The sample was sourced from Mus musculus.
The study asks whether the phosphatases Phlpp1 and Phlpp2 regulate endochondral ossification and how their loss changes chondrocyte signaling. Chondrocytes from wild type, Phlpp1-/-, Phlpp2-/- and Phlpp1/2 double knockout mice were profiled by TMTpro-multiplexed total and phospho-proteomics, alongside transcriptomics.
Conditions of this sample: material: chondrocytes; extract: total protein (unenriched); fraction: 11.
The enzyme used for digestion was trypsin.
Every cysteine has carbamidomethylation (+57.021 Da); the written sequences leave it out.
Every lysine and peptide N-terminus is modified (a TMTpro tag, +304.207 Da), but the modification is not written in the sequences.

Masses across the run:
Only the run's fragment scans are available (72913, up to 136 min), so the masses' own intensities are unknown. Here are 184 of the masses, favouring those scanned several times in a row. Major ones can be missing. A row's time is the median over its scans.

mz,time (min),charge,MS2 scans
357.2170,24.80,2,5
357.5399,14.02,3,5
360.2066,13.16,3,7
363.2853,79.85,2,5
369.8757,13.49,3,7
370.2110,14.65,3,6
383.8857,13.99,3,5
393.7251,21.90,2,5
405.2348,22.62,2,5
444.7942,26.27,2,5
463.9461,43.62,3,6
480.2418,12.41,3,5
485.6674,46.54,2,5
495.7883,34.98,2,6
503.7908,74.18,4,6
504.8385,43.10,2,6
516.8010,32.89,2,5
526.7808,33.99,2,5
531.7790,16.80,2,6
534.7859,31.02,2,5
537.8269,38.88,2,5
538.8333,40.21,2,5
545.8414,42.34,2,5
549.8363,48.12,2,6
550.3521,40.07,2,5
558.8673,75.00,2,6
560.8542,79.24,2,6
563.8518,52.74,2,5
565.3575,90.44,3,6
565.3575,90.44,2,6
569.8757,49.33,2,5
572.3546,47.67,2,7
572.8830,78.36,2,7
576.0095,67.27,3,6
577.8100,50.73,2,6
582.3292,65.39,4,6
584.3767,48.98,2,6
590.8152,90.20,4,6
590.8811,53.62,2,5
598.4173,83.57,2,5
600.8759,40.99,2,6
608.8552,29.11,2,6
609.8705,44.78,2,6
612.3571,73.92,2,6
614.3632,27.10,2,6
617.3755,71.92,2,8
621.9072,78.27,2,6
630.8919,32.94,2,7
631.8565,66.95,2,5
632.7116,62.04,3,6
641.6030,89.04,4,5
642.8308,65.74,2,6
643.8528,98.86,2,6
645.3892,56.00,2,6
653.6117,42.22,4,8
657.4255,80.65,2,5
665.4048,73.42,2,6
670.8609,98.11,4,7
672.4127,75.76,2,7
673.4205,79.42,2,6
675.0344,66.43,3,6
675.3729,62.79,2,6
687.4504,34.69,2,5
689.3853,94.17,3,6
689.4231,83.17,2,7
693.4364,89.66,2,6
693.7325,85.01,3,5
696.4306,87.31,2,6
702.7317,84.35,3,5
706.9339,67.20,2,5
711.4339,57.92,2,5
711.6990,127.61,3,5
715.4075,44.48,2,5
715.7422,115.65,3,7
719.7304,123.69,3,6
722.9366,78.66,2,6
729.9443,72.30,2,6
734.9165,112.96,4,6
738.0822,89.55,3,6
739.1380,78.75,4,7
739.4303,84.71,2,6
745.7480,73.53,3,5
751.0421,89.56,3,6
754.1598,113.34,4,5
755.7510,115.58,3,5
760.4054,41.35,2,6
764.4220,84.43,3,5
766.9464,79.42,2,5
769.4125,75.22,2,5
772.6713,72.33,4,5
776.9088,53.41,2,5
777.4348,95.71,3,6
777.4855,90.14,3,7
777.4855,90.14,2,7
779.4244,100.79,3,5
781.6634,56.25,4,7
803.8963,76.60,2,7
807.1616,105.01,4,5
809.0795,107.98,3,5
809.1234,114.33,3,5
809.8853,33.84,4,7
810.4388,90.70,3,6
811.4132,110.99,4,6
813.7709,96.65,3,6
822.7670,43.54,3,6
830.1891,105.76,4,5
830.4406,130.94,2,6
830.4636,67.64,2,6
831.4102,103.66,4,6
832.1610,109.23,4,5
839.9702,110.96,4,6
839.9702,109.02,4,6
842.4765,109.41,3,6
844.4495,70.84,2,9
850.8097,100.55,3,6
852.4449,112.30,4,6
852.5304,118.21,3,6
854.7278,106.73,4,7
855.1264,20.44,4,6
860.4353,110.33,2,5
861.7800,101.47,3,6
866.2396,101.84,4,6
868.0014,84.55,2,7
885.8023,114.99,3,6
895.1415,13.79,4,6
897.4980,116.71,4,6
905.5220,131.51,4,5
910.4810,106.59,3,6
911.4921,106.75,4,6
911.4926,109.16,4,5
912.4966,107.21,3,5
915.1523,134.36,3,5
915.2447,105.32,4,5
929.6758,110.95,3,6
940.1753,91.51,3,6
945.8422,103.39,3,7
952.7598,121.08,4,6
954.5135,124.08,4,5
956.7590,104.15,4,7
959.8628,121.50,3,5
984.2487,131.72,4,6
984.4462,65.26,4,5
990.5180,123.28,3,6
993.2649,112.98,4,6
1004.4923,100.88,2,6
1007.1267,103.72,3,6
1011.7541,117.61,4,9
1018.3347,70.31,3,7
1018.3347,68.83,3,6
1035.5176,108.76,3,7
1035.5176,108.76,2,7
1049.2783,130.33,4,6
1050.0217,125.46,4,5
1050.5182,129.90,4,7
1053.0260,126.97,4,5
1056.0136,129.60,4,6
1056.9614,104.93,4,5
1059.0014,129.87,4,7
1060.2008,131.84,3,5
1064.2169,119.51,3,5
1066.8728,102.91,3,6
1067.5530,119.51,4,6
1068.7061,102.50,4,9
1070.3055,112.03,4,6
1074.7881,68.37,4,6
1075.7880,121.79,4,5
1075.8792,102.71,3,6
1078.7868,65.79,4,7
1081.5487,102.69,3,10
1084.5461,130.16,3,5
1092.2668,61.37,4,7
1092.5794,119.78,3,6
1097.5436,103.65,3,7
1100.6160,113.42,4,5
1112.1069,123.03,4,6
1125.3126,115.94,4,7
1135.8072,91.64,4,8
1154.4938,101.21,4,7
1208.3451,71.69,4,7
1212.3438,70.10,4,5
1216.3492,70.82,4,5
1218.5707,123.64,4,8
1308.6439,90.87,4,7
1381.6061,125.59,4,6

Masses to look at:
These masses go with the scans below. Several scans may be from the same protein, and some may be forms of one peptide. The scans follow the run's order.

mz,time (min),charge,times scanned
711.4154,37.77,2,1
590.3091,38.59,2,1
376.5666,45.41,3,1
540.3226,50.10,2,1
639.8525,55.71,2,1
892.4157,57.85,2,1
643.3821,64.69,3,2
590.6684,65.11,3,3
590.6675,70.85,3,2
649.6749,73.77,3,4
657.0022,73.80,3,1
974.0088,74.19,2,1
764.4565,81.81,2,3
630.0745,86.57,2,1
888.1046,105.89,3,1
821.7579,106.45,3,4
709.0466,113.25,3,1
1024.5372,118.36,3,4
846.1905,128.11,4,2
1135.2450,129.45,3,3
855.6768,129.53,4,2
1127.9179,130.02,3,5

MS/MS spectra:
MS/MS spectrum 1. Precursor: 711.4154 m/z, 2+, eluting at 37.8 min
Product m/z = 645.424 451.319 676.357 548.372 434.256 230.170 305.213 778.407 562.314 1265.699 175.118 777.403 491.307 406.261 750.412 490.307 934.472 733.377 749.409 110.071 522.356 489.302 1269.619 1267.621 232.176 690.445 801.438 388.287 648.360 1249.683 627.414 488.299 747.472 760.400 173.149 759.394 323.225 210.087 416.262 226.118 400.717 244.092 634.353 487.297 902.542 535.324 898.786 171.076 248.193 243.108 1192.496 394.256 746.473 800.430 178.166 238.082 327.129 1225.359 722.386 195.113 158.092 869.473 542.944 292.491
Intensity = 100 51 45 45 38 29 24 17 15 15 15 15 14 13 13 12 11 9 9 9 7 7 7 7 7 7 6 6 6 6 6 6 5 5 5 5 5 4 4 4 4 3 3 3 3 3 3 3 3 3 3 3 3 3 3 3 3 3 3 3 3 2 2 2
Best match: EQNTPPK
Confidence: almost certain, 98%
Close rivals: none in contention
Protein: La-related protein 4B (Larp4b, Q6A0A2)
Interpreted peaks:
ion	m/z
y1	451.319
y2	548.372
y3	645.424
y4	746.473
b1	434.256
b2	562.314
b3	676.357
b4	777.403
y3-H2O	627.414
b4-H2O	759.394
a1	406.261
a3	648.360
a4	749.409
int. PP	195.113
int. QN	243.108
whole tag	305.213

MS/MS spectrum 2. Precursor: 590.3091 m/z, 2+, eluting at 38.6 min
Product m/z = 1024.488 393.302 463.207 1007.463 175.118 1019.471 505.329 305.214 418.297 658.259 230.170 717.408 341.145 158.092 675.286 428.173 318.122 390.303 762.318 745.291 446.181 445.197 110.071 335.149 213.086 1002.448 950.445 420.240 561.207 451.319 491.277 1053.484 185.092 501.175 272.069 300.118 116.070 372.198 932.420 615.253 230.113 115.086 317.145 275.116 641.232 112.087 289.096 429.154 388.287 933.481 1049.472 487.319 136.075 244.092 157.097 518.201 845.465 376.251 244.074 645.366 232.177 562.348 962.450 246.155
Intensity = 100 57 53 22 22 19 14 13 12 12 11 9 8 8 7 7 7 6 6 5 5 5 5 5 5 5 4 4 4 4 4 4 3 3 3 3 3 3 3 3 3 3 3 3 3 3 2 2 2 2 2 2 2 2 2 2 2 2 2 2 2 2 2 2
Best match: LSPDQCR
Confidence: almost certain, 99%
Close rivals: none in contention
Protein: Acylamino-acid-releasing enzyme (Apeh, Q8R146)
Interpreted peaks:
ion	m/z
y1	175.118
y2	335.149
y3	463.207
y5	675.286
y6	762.318
b1	418.297
b2	505.329
b4	717.408
b5	845.465
y1-NH3	158.092
y2-NH3	318.122
y3-H2O	445.197
y3-NH3	446.181
y4-NH3	561.207
y5-NH3	658.259
y6-NH3	745.291
b2-H2O	487.319
a1	390.303
int. SPD	300.118
int. PDQ	341.145
int. SPDQ	428.173
int. PDQC	501.175
imm R-NH3	112.087
whole tag	305.214

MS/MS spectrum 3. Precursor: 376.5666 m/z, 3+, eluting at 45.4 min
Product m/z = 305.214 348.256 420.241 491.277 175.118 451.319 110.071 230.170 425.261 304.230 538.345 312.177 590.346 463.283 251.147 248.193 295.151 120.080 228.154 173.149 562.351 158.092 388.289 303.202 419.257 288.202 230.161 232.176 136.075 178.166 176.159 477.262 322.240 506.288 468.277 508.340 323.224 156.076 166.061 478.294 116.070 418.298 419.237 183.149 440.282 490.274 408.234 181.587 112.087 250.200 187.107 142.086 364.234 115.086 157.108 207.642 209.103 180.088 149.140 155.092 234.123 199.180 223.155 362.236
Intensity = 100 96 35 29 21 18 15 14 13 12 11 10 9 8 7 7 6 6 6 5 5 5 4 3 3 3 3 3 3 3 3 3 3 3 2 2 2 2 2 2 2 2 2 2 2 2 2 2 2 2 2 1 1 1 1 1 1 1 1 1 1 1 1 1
Best match: DAVIIHR
Confidence: almost certain, 99%
Close rivals: none in contention
Protein: DENN domain-containing protein 3 (Dennd3, A2RT67)
Interpreted peaks:
ion	m/z
y1	175.118
y2	312.177
y3	425.261
y4	538.345
b1	420.241
b2	491.277
b3	590.346
y1-H2O	157.108
y1-NH3	158.092
y2-NH3	295.151
y3-NH3	408.234
a2	463.283
a3	562.351
int. IIH	364.234
imm H	110.071
imm R-NH3	112.087
whole tag	305.214

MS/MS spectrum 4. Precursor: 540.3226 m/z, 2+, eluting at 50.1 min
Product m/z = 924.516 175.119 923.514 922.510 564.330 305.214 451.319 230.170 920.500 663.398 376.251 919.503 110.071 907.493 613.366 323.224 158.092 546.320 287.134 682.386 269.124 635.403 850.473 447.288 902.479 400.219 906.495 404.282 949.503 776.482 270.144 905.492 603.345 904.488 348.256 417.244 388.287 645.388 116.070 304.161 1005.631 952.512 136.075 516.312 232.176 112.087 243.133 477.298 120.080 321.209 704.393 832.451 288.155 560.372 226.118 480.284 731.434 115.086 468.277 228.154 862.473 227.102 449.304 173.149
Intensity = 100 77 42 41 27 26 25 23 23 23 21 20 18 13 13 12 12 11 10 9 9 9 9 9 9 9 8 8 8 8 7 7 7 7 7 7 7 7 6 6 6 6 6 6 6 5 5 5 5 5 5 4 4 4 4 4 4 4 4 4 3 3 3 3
Best match: ATSVLER
Confidence: almost certain, 99%
Close rivals: none in contention
Protein: Tetratricopeptide repeat protein 27 (Ttc27, Q8CD92)
Interpreted peaks:
ion	m/z
y1	175.119
y2	304.161
y3	417.244
y4	516.312
y5	603.345
y6	704.393
b1	376.251
b2	477.298
b3	564.330
b4	663.398
b5	776.482
y1-NH3	158.092
y2-NH3	287.134
y3-NH3	400.219
b3-H2O	546.320
b4-H2O	645.388
a1	348.256
a2	449.304
a4	635.403
int. TSV-H2O	270.144
int. TSV	288.155
imm R-NH3	112.087
whole tag	305.214

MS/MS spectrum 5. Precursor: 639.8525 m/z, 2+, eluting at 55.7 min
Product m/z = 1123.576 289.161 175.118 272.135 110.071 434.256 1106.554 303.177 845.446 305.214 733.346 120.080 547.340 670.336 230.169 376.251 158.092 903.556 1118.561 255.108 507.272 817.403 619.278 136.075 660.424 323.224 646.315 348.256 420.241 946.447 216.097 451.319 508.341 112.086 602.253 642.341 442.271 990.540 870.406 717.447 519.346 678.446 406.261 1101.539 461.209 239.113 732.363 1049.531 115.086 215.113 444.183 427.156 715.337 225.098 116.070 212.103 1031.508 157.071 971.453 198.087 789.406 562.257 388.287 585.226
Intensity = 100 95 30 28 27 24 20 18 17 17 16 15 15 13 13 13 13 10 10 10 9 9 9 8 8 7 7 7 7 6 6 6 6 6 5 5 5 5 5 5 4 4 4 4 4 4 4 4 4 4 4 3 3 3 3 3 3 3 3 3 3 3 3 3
Best match: ELLGTGDNR
Confidence: almost certain, 99%
Close rivals: none in contention
Protein: Proenkephalin-A (Penk, P22005)
Interpreted peaks:
ion	m/z
y1	175.118
y2	289.161
y4	461.209
y5	562.257
y6	619.278
y7	732.363
y8	845.446
b1	434.256
b2	547.340
b3	660.424
b4	717.447
b7	990.540
y1-NH3	158.092
y2-NH3	272.135
y4-NH3	444.183
y6-NH3	602.253
y7-NH3	715.337
a1	406.261
a2	519.346
int. GTG-H2O	198.087
int. GTG	216.097
imm R-NH3	112.086
whole tag	305.214

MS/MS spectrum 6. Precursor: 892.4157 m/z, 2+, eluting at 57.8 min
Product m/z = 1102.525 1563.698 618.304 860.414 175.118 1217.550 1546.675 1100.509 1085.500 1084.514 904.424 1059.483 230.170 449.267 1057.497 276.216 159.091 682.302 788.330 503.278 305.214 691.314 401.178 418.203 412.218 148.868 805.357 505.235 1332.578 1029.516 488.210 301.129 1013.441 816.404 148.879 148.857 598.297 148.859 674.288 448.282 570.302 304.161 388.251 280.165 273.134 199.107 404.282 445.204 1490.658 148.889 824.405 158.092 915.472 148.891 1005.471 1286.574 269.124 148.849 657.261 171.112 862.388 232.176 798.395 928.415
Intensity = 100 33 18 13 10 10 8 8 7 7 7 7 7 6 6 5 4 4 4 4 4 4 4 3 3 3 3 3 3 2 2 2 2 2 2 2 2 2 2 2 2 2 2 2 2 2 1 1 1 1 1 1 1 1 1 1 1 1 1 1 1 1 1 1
Best match: M(ox)DDPTVNWSNER
Confidence: almost certain, 99%
Close rivals: none in contention
Protein: Eukaryotic peptide chain release factor GTP-binding subunit ERF3A (Gspt1, Q8R050)
Interpreted peaks:
ion	m/z
y1	175.118
y2	304.161
y3	418.203
y4	505.235
y5	691.314
y6	805.357
y7	904.424
y8	1005.471
y9	1102.525
y10	1217.550
y11	1332.578
b3	682.302
y1-NH3	158.092
y3-NH3	401.178
y4-NH3	488.210
y5-NH3	674.288
y6-NH3	788.330
y9-H2O	1084.514
y9-NH3	1085.500
b2-CH4SO	503.278
b3-CH4SO	618.304
b5-CH4SO	816.404
b5-H2O	862.388
b6-CH4SO	915.472
b7-CH4SO	1029.516
p-CH4SO++	860.414
int. PT-CO	171.112
int. PT	199.107
int. NW-CO	273.134
int. NW	301.129
int. PTVN	412.218
int. PTVNW	598.297
imm W	159.091
whole tag	305.214

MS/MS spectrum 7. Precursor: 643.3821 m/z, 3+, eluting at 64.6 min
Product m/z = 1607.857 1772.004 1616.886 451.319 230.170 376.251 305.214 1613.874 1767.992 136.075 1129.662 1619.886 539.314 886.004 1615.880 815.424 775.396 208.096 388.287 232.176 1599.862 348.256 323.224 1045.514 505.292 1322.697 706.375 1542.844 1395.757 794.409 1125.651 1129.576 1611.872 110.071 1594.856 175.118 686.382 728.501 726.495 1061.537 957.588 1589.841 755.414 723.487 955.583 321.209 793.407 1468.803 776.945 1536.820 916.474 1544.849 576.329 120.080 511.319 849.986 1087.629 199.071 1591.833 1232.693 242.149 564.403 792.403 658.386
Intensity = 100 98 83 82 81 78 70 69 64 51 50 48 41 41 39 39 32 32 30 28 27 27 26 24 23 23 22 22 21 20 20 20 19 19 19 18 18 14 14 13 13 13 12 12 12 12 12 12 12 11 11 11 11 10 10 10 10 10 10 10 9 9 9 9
Best match: AYFETEKK
Confidence: almost certain, 99%
Close rivals: none in contention
Protein: Eukaryotic peptide chain release factor GTP-binding subunit ERF3A (Gspt1, Q8R050) (or a close relative)
Interpreted peaks:
ion	m/z
y1	451.319
y7++	776.945
b1	376.251
b2	539.314
b3	686.382
b4	815.424
b5	916.474
b6	1045.514
a1	348.256
a2	511.319
a3	658.386
imm F	120.080
imm Y	136.075
whole tag	305.214

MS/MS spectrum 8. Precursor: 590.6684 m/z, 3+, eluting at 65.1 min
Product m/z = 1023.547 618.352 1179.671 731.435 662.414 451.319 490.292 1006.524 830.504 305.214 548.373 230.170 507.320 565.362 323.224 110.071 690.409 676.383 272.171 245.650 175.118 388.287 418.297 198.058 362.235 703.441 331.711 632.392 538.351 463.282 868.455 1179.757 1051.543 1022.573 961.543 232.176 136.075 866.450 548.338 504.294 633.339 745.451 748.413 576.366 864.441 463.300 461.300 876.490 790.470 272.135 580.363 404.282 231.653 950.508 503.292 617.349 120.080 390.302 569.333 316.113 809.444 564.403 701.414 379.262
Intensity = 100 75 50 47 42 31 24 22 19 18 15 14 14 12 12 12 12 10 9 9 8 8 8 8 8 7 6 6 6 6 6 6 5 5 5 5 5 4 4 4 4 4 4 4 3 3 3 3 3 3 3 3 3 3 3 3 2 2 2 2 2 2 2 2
Best match: GQQLVMM(ox)PNK
Confidence: almost certain, 98%
Close rivals: none in contention
Protein: Eukaryotic peptide chain release factor GTP-binding subunit ERF3A (Gspt1, Q8R050) (or a close relative)
Interpreted peaks:
ion	m/z
y1	451.319
y2	565.362
y3	662.414
y3++	331.711
y4	809.444
b1	362.235
b2	490.292
b3	618.352
b4	731.435
b5	830.504
b6	961.543
y2-NH3	548.338
y4-CH4SO	745.451
y5-CH4SO	876.490
a4	703.441
p-CH4SO+++	569.333
whole tag	305.214

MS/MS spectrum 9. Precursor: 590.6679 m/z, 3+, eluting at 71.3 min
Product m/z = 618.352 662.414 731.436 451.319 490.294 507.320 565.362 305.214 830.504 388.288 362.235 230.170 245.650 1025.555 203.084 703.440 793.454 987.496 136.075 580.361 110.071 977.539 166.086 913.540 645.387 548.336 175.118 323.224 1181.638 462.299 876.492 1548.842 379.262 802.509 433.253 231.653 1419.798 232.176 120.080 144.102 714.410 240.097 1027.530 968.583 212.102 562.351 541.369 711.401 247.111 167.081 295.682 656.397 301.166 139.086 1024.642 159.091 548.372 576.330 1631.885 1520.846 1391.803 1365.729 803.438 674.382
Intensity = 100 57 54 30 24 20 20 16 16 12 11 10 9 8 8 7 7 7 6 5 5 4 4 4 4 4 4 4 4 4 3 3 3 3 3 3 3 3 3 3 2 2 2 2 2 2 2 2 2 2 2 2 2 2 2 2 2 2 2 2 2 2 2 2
The same precursor as scan 8, but 6 min later. A modification may sit on another residue here, which would move the fragments between the two sites. Shared peaks include that scan's b1, b2, b3, b4, b5, y1, y2 and y3.
Best match: GQQLVM(ox)MPNK
Confidence: almost certain, 99%
Close rivals: none in contention
Protein: Eukaryotic peptide chain release factor GTP-binding subunit ERF3A (Gspt1, Q8R050) (or a close relative)
Interpreted peaks:
ion	m/z
y1	451.319
y2	565.362
y3	662.414
y4	793.454
b1	362.235
b2	490.294
b3	618.352
b4	731.436
b5	830.504
b6	977.539
y2-NH3	548.336
y3-NH3	645.387
y5-CH4SO	876.492
b4-NH3	714.410
b6-CH4SO	913.540
a2	462.299
a4	703.440
a5	802.509
int. PN	212.102
int. VM(ox)	247.111
whole tag	305.214

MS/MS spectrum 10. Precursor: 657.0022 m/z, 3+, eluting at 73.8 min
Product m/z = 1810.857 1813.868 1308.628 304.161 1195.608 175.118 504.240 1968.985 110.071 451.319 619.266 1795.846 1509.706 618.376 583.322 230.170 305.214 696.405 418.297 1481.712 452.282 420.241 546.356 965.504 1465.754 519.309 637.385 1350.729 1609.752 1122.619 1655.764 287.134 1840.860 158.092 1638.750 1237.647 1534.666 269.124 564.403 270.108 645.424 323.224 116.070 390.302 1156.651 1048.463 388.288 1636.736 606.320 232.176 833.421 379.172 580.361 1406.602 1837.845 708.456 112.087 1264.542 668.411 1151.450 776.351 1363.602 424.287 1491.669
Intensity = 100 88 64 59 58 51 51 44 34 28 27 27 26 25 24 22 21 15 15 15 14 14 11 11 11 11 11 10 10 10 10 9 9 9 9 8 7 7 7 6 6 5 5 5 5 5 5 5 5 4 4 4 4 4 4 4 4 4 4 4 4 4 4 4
Best match: IQVLQQQADDAEER + a sodium ion in place of a proton (+21.982 Da) (site open)
Confidence: highly likely, 90%
Close rivals: none in contention
Protein: Tropomyosin 3, gamma (Tpm3, D3Z6I8)
Interpreted peaks:
ion	m/z
y1	175.118
y2	304.161
y4	504.240
y5	619.266
y13++	776.351
b1	418.297
b2	546.356
b3	645.424
b9	1350.729
b10	1465.754
y1-NH3	158.092
y2-NH3	287.134
y12-NH3	1406.602
y13-NH3	1534.666
a1	390.302
p	1968.985
imm R-NH3	112.087
whole tag	305.214

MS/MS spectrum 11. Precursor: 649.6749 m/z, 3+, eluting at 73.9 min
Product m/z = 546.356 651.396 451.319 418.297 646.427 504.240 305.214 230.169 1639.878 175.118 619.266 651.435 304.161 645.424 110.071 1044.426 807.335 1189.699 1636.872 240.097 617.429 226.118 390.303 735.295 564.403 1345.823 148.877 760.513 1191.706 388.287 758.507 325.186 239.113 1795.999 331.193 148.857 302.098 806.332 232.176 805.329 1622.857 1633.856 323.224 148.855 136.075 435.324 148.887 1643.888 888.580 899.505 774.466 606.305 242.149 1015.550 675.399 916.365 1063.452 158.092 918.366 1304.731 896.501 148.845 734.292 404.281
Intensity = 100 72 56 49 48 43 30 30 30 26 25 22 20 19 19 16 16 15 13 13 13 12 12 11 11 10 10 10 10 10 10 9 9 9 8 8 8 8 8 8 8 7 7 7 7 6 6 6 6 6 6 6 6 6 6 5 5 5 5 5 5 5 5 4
Against scan 10, this peptide measures about 21.98 Da lighter. Recurring here: scan 10's b1, b2, b3, y1, y2, y4 and y5.
Best match: IQVLQQQADDAEER
Confidence: almost certain, 99%
Close rivals: none in contention
Protein: Tropomyosin 3, gamma (Tpm3, D3Z6I8)
Interpreted peaks:
ion	m/z
y1	175.118
y2	304.161
y4	504.240
y5	619.266
y6	734.292
y7	805.329
b1	418.297
b2	546.356
b3	645.424
b4	758.507
y1-NH3	158.092
y8-NH3	916.365
y9-NH3	1044.426
a1	390.303
a3	617.429
int. ADD	302.098
whole tag	305.214
y7 isotope	806.332

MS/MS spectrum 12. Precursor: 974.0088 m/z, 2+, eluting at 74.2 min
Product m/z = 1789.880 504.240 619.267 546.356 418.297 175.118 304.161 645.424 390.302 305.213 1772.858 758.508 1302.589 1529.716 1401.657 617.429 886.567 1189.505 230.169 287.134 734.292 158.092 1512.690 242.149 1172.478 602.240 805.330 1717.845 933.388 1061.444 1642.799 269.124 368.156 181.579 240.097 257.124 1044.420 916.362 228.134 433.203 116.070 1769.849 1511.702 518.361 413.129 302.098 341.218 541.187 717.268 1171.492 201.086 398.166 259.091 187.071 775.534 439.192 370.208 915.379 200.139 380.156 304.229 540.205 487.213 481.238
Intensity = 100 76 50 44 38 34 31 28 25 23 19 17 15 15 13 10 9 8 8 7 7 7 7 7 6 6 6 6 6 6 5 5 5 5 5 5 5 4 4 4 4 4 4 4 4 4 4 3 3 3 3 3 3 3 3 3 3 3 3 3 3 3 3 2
The same neutral mass as scan 11, at another charge and at about the same time. Recurring here: scan 11's b3, b4, y1, y2, y4, y5, y6 and y7.
Best match: IQVLQQQADDAEER
Confidence: almost certain, 99%
Close rivals: none in contention
Protein: Tropomyosin 3, gamma (Tpm3, D3Z6I8)
Interpreted peaks:
ion	m/z
y1	175.118
y2	304.161
y3	433.203
y4	504.240
y5	619.267
y6	734.292
y7	805.330
y8	933.388
y9	1061.444
y10	1189.505
y11	1302.589
y12	1401.657
y13	1529.716
b1	418.297
b2	546.356
b3	645.424
b4	758.508
b5	886.567
y1-NH3	158.092
y2-NH3	287.134
y4-NH3	487.213
y5-NH3	602.240
y6-NH3	717.268
y8-H2O	915.379
y8-NH3	916.362
y9-NH3	1044.420
y10-H2O	1171.492
y10-NH3	1172.478
y13-H2O	1511.702
y13-NH3	1512.690
a1	390.302
a2	518.361
a3	617.429
int. AD	187.071
int. QV-CO	200.139
int. AE	201.086
int. QV	228.134
int. LQ	242.149
int. QQ	257.124
int. EE	259.091
int. ADD	302.098
int. QVL	341.218
int. LQQ	370.208
whole tag	305.213

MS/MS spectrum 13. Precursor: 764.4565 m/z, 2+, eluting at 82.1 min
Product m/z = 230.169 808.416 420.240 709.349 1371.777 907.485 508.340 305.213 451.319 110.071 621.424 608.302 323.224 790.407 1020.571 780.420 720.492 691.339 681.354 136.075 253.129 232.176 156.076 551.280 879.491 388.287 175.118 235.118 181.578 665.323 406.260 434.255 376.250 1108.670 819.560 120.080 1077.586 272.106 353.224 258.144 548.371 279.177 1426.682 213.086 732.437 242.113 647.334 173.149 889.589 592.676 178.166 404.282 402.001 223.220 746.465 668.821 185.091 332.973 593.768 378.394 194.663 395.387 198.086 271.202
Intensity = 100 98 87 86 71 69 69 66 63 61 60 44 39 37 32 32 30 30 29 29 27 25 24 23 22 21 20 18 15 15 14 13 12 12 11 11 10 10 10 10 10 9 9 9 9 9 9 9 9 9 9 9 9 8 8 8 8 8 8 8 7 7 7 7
Best match: DMGTVVLGK
Confidence: almost certain, 99%
Close rivals: none in contention
Protein: Eukaryotic peptide chain release factor GTP-binding subunit ERF3A (Gspt1, Q8R050) (or a close relative)
Interpreted peaks:
ion	m/z
y1	451.319
y2	508.340
y3	621.424
y4	720.492
y5	819.560
y8	1108.670
b1	420.240
b2	551.280
b3	608.302
b4	709.349
b5	808.416
b6	907.485
b7	1020.571
b8	1077.586
b4-H2O	691.339
b5-H2O	790.407
a4	681.354
a5	780.420
a6	879.491
int. GTV	258.144
whole tag	305.213

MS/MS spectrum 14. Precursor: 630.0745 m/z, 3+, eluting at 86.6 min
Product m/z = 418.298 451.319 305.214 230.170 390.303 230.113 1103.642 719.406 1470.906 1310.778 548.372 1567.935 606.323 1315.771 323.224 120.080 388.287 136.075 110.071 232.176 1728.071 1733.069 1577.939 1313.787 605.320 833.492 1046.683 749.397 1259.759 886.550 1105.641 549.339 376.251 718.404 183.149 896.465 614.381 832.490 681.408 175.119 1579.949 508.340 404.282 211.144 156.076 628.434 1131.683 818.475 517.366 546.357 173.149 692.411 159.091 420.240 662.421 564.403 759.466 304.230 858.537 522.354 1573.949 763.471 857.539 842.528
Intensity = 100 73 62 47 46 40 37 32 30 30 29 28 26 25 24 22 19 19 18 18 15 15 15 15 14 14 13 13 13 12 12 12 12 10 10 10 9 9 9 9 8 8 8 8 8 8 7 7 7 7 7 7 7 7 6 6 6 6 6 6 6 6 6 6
Best match: LPIVDKYK
Confidence: almost certain, 98%
Close rivals: none in contention
Protein: Eukaryotic peptide chain release factor GTP-binding subunit ERF3A (Gspt1, Q8R050) (or a close relative)
Interpreted peaks:
ion	m/z
y1	451.319
y2	614.381
y3	1046.683
y7	1470.906
b1	418.298
b3	628.434
b5	842.528
a1	390.303
int. PIVDK	857.539
imm Y	136.075
whole tag	305.214
int. PIVDK isotope	858.537

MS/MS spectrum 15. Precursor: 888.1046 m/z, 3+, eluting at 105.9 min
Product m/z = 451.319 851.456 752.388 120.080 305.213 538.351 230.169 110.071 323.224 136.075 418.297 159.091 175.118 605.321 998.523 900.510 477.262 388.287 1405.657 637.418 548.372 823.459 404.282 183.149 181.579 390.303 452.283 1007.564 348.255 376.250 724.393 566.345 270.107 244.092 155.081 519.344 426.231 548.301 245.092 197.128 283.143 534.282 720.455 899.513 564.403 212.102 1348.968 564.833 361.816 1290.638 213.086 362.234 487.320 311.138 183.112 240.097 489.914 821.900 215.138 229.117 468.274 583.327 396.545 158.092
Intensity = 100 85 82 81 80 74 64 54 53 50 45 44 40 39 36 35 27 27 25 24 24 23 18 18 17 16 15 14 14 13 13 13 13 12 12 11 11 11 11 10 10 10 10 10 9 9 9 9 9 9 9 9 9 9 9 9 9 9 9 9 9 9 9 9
Best match: GDQFVFYEDWGETM(ox)VSK
Confidence: almost certain, 99%
Close rivals: none in contention
Protein: Acylamino-acid-releasing enzyme (Apeh, Q8R146)
Interpreted peaks:
ion	m/z
y1	451.319
y2	538.351
y3	637.418
b1	362.234
b2	477.262
b3	605.321
b4	752.388
b5	851.456
b6	998.523
b8	1290.638
b9	1405.657
y4-CH4SO	720.455
y7-CH4SO	1007.564
a4	724.393
a5	823.459
int. DQ	244.092
int. FY-CO	283.143
int. FY	311.138
imm F	120.080
imm Y	136.075
imm W	159.091
whole tag	305.213

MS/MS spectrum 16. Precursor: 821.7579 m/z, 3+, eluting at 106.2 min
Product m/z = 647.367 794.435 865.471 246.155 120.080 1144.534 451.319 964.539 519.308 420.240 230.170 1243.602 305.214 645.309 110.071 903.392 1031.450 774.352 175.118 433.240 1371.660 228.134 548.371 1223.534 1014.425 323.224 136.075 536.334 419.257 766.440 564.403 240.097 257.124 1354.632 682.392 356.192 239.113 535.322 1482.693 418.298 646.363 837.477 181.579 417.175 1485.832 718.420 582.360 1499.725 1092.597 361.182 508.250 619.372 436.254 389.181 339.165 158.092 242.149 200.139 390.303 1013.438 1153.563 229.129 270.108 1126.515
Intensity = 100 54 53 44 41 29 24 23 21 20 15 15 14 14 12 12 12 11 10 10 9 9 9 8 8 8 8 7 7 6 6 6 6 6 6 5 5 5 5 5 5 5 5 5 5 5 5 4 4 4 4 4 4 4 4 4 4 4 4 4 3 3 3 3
Best match: DVQFAVQQVLQEEHFDAR
Confidence: almost certain, 99%
Close rivals: none in contention
Protein: Acylamino-acid-releasing enzyme (Apeh, Q8R146)
Interpreted peaks:
ion	m/z
y1	175.118
y2	246.155
y3	361.182
y4	508.250
y5	645.309
y6	774.352
y7	903.392
y8	1031.450
y9	1144.534
y10	1243.602
y11	1371.660
y12	1499.725
b1	420.240
b2	519.308
b3	647.367
b4	794.435
b5	865.471
b6	964.539
b7	1092.597
y1-NH3	158.092
y2-NH3	229.129
y8-H2O	1013.438
y8-NH3	1014.425
y9-H2O	1126.515
y11-NH3	1354.632
y12-NH3	1482.693
a3	619.372
a4	766.440
a5	837.477
int. VQ-CO	200.139
int. VQ	228.134
int. LQ	242.149
int. QQ	257.124
int. VQQ	356.192
imm H	110.071
imm F	120.080
whole tag	305.214

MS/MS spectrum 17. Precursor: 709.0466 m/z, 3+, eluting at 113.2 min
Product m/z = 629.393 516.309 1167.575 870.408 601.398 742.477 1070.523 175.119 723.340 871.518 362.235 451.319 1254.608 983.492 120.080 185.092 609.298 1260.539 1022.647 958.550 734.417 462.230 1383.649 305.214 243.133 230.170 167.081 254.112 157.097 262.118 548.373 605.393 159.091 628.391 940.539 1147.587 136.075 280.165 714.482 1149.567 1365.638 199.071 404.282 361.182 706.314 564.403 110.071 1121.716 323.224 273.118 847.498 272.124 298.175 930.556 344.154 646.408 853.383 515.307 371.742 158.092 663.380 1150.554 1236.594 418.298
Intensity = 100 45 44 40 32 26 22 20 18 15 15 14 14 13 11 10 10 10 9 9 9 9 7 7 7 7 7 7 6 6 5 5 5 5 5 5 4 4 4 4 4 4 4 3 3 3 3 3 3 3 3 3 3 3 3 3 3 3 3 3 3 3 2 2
Best match: GPGLLESPSIFNFTADR
Confidence: almost certain, 99%
Close rivals: none in contention
Protein: La-related protein 4B (Larp4b, Q6A0A2)
Interpreted peaks:
ion	m/z
y1	175.119
y3	361.182
y4	462.230
y5	609.298
y6	723.340
y7	870.408
y8	983.492
y9	1070.523
y10	1167.575
y11	1254.608
y12	1383.649
b1	362.235
b3	516.309
b4	629.393
b5	742.477
b6	871.518
b7	958.550
y1-NH3	158.092
y2-NH3	273.118
y3-NH3	344.154
y6-NH3	706.314
y7-NH3	853.383
y10-H2O	1149.567
y10-NH3	1150.554
y11-H2O	1236.594
y12-H2O	1365.638
b7-H2O	940.539
a4	601.398
a5	714.482
a7	930.556
int. SP-CO	157.097
int. SP-H2O	167.081
int. SP	185.092
int. LE	243.133
int. SPS-H2O	254.112
int. FN	262.118
int. SPS	272.124
int. PSI-H2O	280.165
int. PSI	298.175
imm F	120.080
whole tag	305.214
Another precursor seems to contribute: VMAGALEGDLFIGPK [z=3] - y1 451.319, y2 548.373, y3 605.393, b4 663.380, b5 734.417, b6 847.498

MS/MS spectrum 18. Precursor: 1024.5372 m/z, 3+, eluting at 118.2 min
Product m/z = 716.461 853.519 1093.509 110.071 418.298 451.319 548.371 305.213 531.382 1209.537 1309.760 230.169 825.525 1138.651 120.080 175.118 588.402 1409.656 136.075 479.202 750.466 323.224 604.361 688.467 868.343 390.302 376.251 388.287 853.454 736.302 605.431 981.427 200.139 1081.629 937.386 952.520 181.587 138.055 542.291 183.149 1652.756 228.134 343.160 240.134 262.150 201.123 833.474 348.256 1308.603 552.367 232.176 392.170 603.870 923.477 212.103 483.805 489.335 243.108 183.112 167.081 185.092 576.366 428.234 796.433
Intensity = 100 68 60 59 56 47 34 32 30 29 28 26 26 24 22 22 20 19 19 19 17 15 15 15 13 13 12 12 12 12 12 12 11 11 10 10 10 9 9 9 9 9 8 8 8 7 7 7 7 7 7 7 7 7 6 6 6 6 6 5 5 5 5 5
Best match: LIGQHLN(deam)GLGLNQTVDLLMQESGCR
Confidence: highly likely, 95%
Close rivals: none in contention
Protein: WD repeat-containing protein 26 (Wdr26, Q8C6G8)
Interpreted peaks:
ion	m/z
y1	175.118
y3	392.170
y4	479.202
y6	736.302
y9	1093.509
b1	418.298
b2	531.382
b3	588.402
b4	716.461
b5	853.519
b6++	483.805
b7	1081.629
b8	1138.651
a1	390.302
a4	688.467
a5	825.525
int. TV-H2O	183.112
int. LN-CO	200.139
int. TV	201.123
int. LN	228.134
int. NQ	243.108
int. N(deam)GLG	343.160
imm H	110.071
whole tag	305.213

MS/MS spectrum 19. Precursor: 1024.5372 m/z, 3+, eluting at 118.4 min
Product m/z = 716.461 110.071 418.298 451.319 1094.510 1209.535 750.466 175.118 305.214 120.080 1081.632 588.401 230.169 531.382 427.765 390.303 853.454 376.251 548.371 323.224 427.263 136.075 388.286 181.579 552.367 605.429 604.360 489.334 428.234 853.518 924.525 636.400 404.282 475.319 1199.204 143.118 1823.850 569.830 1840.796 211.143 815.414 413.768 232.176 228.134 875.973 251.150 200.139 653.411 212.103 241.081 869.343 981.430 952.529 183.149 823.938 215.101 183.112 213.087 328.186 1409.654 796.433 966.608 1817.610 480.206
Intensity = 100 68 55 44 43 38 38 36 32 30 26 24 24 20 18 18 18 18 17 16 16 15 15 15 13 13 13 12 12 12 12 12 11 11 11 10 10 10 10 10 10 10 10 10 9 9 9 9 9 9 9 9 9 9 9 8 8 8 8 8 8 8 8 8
Same precursor as scan 18 and at about the same time. Shared peaks include scan 18's b1, b2, b3, b4, b5, b7 and y1.
Best match: LIGQHLN(deam)GLGLNQTVDLLMQESGCR
Confidence: more likely than not, 80%
Close rivals: LIGQHLNGLGLNQTVDLLMQ(deam)ESGCR, less likely, 5%
The site of the modification is ambiguous.
Protein: WD repeat-containing protein 26 (Wdr26, Q8C6G8)
Interpreted peaks (best match):
ion	m/z
y1	175.118
b1	418.298
b2	531.382
b3	588.401
b4	716.461
b5	853.518
b5++	427.263
b6	966.608
b7	1081.632
b8++	569.830
a1	390.303
int. GLG	228.134
int. VDL	328.186
imm H	110.071
whole tag	305.214

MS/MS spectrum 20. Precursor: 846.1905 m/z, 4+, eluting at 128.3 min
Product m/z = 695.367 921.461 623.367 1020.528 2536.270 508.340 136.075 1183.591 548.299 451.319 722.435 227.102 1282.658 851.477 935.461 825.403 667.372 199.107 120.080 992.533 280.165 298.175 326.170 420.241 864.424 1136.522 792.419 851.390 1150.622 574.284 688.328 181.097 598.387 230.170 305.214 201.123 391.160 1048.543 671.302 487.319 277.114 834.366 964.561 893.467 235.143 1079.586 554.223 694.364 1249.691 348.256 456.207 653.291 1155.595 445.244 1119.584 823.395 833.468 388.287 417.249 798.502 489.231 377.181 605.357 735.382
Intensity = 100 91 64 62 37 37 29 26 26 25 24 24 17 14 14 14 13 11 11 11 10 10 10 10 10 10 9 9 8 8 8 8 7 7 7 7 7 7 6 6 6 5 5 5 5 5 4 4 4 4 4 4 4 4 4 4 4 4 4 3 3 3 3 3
Best match: DQFPEVYVPTVFENYVADIEVDGK
Confidence: almost certain, 99%
Close rivals: none in contention
Protein: Transforming protein RhoA (Rhoa, Q9QUI0)
Interpreted peaks:
ion	m/z
y1	451.319
y2	508.340
y3	623.367
y4	722.435
y5	851.477
y6	964.561
y7	1079.586
y8	1150.622
y9	1249.691
b1	420.241
b2	548.299
b3	695.367
b4	792.419
b5	921.461
b6	1020.528
b7	1183.591
b8	1282.658
y3-H2O	605.357
y5-H2O	833.468
a3	667.372
a5	893.467
a6	992.533
a7	1155.595
int. PT-H2O	181.097
int. PT	199.107
int. TV	201.123
int. PE	227.102
int. VPT-H2O	280.165
int. VPT	298.175
int. PEV	326.170
int. NYV	377.181
int. FEN	391.160
int. PTVF	445.244
int. PEVY	489.231
int. FENY	554.223
int. PTVFE	574.284
int. PTVFEN	688.328
imm F	120.080
imm Y	136.075
whole tag	305.214

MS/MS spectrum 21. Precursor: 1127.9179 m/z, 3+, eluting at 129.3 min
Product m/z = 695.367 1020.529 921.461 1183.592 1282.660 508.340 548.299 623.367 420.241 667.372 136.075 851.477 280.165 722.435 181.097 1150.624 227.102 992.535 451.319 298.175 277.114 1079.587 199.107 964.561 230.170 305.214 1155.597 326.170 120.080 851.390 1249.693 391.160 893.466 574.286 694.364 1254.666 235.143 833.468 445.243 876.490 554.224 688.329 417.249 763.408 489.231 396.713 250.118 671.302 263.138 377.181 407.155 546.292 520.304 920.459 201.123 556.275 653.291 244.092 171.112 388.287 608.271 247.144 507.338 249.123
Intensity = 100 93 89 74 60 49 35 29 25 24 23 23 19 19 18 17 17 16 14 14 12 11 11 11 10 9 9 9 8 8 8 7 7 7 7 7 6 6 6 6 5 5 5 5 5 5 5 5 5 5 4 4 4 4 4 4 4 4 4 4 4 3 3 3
Same neutral mass as scan 20, at another charge. The peaks in common include scan 20's y2, y3, y4, y5, y6, y7, y8 and y9.
Best match: DQFPEVYVPTVFENYVADIEVDGK
Confidence: almost certain, 99%
Close rivals: none in contention
Protein: Transforming protein RhoA (Rhoa, Q9QUI0)
Interpreted peaks:
ion	m/z
y1	451.319
y2	508.340
y3	623.367
y4	722.435
y5	851.477
y6	964.561
y7	1079.587
y8	1150.624
y9	1249.693
b1	420.241
b2	548.299
b3	695.367
b5	921.461
b6	1020.529
b7	1183.592
b8	1282.660
y5-H2O	833.468
a2	520.304
a3	667.372
a5	893.466
a6	992.535
a7	1155.597
a8	1254.666
int. VA	171.112
int. PT-H2O	181.097
int. PT	199.107
int. TV	201.123
int. PE	227.102
int. VY-CO	235.143
int. EN	244.092
int. VF	247.144
int. VY	263.138
int. VPT-H2O	280.165
int. VPT	298.175
int. PEV	326.170
int. NYV	377.181
int. FEN	391.160
int. ENY	407.155
int. PTVF	445.243
int. PEVY	489.231
int. FENY	554.224
int. PTVFE	574.286
int. PTVFEN	688.329
imm F	120.080
imm Y	136.075
whole tag	305.214

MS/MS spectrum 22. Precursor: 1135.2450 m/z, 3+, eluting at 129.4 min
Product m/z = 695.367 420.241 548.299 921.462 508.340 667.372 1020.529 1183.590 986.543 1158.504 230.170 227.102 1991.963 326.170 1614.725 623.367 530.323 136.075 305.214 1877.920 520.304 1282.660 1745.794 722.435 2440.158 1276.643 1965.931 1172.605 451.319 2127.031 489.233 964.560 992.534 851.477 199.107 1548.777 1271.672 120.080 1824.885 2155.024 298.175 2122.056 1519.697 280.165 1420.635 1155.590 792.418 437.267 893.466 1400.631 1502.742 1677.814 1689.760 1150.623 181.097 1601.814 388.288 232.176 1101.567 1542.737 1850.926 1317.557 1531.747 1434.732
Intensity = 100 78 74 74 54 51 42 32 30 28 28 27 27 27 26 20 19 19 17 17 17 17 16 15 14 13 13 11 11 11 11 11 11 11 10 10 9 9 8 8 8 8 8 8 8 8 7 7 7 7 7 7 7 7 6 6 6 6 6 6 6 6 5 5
Compared with scan 20, the neutral mass is about 21.98 Da heavier. Shared peaks include scan 20's b8, y1, y2, y3, y4, y5, y6 and y8.
Best match: DQFPEVYVPTVFENYVADIEVDGK with a sodium ion in place of a proton (+21.982 Da) (unlocalised)
Confidence: highly likely, 90%
Close rivals: none in contention
Protein: Transforming protein RhoA (Rhoa, Q9QUI0)
Interpreted peaks:
ion	m/z
y1	451.319
y2	508.340
y3	623.367
y4	722.435
y5	851.477
y6	964.560
y8	1150.623
y12	1677.814
y13	1824.885
y16	2122.056
b1	420.241
b2	548.299
b3	695.367
b4	792.418
b5	921.462
b6	1020.529
b7	1183.590
b8	1282.660
b13	1877.920
b14	1991.963
b15	2155.024
b18	2440.158
a2	520.304
a3	667.372
a5	893.466
a6	992.534
a7	1155.590
a15	2127.031
int. PT-H2O	181.097
int. PT	199.107
int. PE	227.102
int. VPT-H2O	280.165
int. VPT	298.175
int. PEV	326.170
int. PEVY	489.233
imm F	120.080
imm Y	136.075
whole tag	305.214

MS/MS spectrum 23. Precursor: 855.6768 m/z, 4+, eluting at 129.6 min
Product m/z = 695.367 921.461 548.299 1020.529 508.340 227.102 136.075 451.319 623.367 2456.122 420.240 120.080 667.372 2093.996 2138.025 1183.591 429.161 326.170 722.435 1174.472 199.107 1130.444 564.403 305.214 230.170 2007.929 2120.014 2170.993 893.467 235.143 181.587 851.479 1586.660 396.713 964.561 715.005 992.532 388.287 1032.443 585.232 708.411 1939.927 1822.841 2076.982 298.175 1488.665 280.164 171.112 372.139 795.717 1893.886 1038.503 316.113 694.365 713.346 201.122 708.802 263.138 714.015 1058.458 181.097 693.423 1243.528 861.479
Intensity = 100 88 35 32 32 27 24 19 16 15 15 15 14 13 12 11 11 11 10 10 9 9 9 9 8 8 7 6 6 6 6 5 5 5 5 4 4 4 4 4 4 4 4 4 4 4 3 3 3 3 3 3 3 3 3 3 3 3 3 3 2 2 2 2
Against scan 20, the neutral mass is about 37.95 Da heavier. The peaks in common include scan 20's b6, b7, y1, y2, y3, y4, y5 and y6.
Best match: DQFPEVYVPTVFENYVADIEVDGK + a calcium ion in place of two protons (+37.947 Da) (site open)
Confidence: highly likely, 90%
Close rivals: none in contention
Protein: Transforming protein RhoA (Rhoa, Q9QUI0)
Interpreted peaks:
ion	m/z
y1	451.319
y2	508.340
y3	623.367
y4	722.435
y5	851.479
y6	964.561
y14	1939.927
y16	2138.025
b1	420.240
b2	548.299
b3	695.367
b5	921.461
b6	1020.529
b7	1183.591
b13	1893.886
b14	2007.929
b15	2170.993
b18	2456.122
y13-H2O	1822.841
y16-H2O	2120.014
a3	667.372
a5	893.467
a6	992.532
int. VA	171.112
int. PT-H2O	181.097
int. PT	199.107
int. TV	201.122
int. PE	227.102
int. VY-CO	235.143
int. VY	263.138
int. VPT-H2O	280.164
int. VPT	298.175
int. PEV	326.170
imm F	120.080
imm Y	136.075
whole tag	305.214

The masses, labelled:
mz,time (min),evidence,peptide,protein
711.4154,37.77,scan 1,EQNTPPK,Larp4b
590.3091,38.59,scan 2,LSPDQCR,Apeh
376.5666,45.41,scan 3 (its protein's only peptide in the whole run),DAVIIHR,Dennd3 (rests on one peptide)
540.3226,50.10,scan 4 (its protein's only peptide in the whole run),ATSVLER,Ttc27 (rests on one peptide)
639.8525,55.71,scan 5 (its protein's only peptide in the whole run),ELLGTGDNR,Penk (rests on one peptide)
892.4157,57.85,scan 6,M(ox)DDPTVNWSNER,Gspt1
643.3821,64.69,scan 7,AYFETEKK,Gspt1 (or a close relative)
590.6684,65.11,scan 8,GQQLVMM(ox)PNK,Gspt1 (or a close relative)
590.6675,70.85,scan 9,GQQLVM(ox)MPNK,Gspt1 (or a close relative)
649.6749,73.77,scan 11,IQVLQQQADDAEER,Tpm3
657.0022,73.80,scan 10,"IQVLQQQADDAEER and a sodium ion in place of a proton (+21.982 Da), position not fixed by the fragments",Tpm3
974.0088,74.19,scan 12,IQVLQQQADDAEER,Tpm3
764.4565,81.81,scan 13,DMGTVVLGK,Gspt1 (or a close relative)
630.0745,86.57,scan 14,LPIVDKYK,Gspt1 (or a close relative)
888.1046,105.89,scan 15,GDQFVFYEDWGETM(ox)VSK,Apeh
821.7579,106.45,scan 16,DVQFAVQQVLQEEHFDAR,Apeh
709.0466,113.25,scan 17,GPGLLESPSIFNFTADR,Larp4b
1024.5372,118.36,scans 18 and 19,LIGQHLN(deam)GLGLNQTVDLLMQESGCR,Wdr26
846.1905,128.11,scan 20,DQFPEVYVPTVFENYVADIEVDGK,Rhoa
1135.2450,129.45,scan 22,"DQFPEVYVPTVFENYVADIEVDGK and a sodium ion in place of a proton (+21.982 Da), position not fixed by the fragments",Rhoa
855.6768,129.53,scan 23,DQFPEVYVPTVFENYVADIEVDGK + a calcium ion in place of two protons (+37.947 Da) (site open),Rhoa
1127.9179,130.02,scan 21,DQFPEVYVPTVFENYVADIEVDGK,Rhoa

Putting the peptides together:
- Scans 1 and 17: 2 peptides of La-related protein 4B (Larp4b, Q6A0A2). These scans cover residues 430-446 and 732-738 of its 741 residues.
- Scans 2, 15 and 16: 3 peptides of Acylamino-acid-releasing enzyme (Apeh, Q8R146). These scans cover residues 203-219, 307-313 and 562-579 of its 732 residues.
- Scans 6, 7, 8, 9, 13 and 14: 5 peptides of Eukaryotic peptide chain release factor GTP-binding subunit ERF3A (Gspt1, Q8R050). These scans cover residues 282-289, 359-370, 441-457 and 466-475 of its 636 residues. 4 of the peptides could also come from a close relative.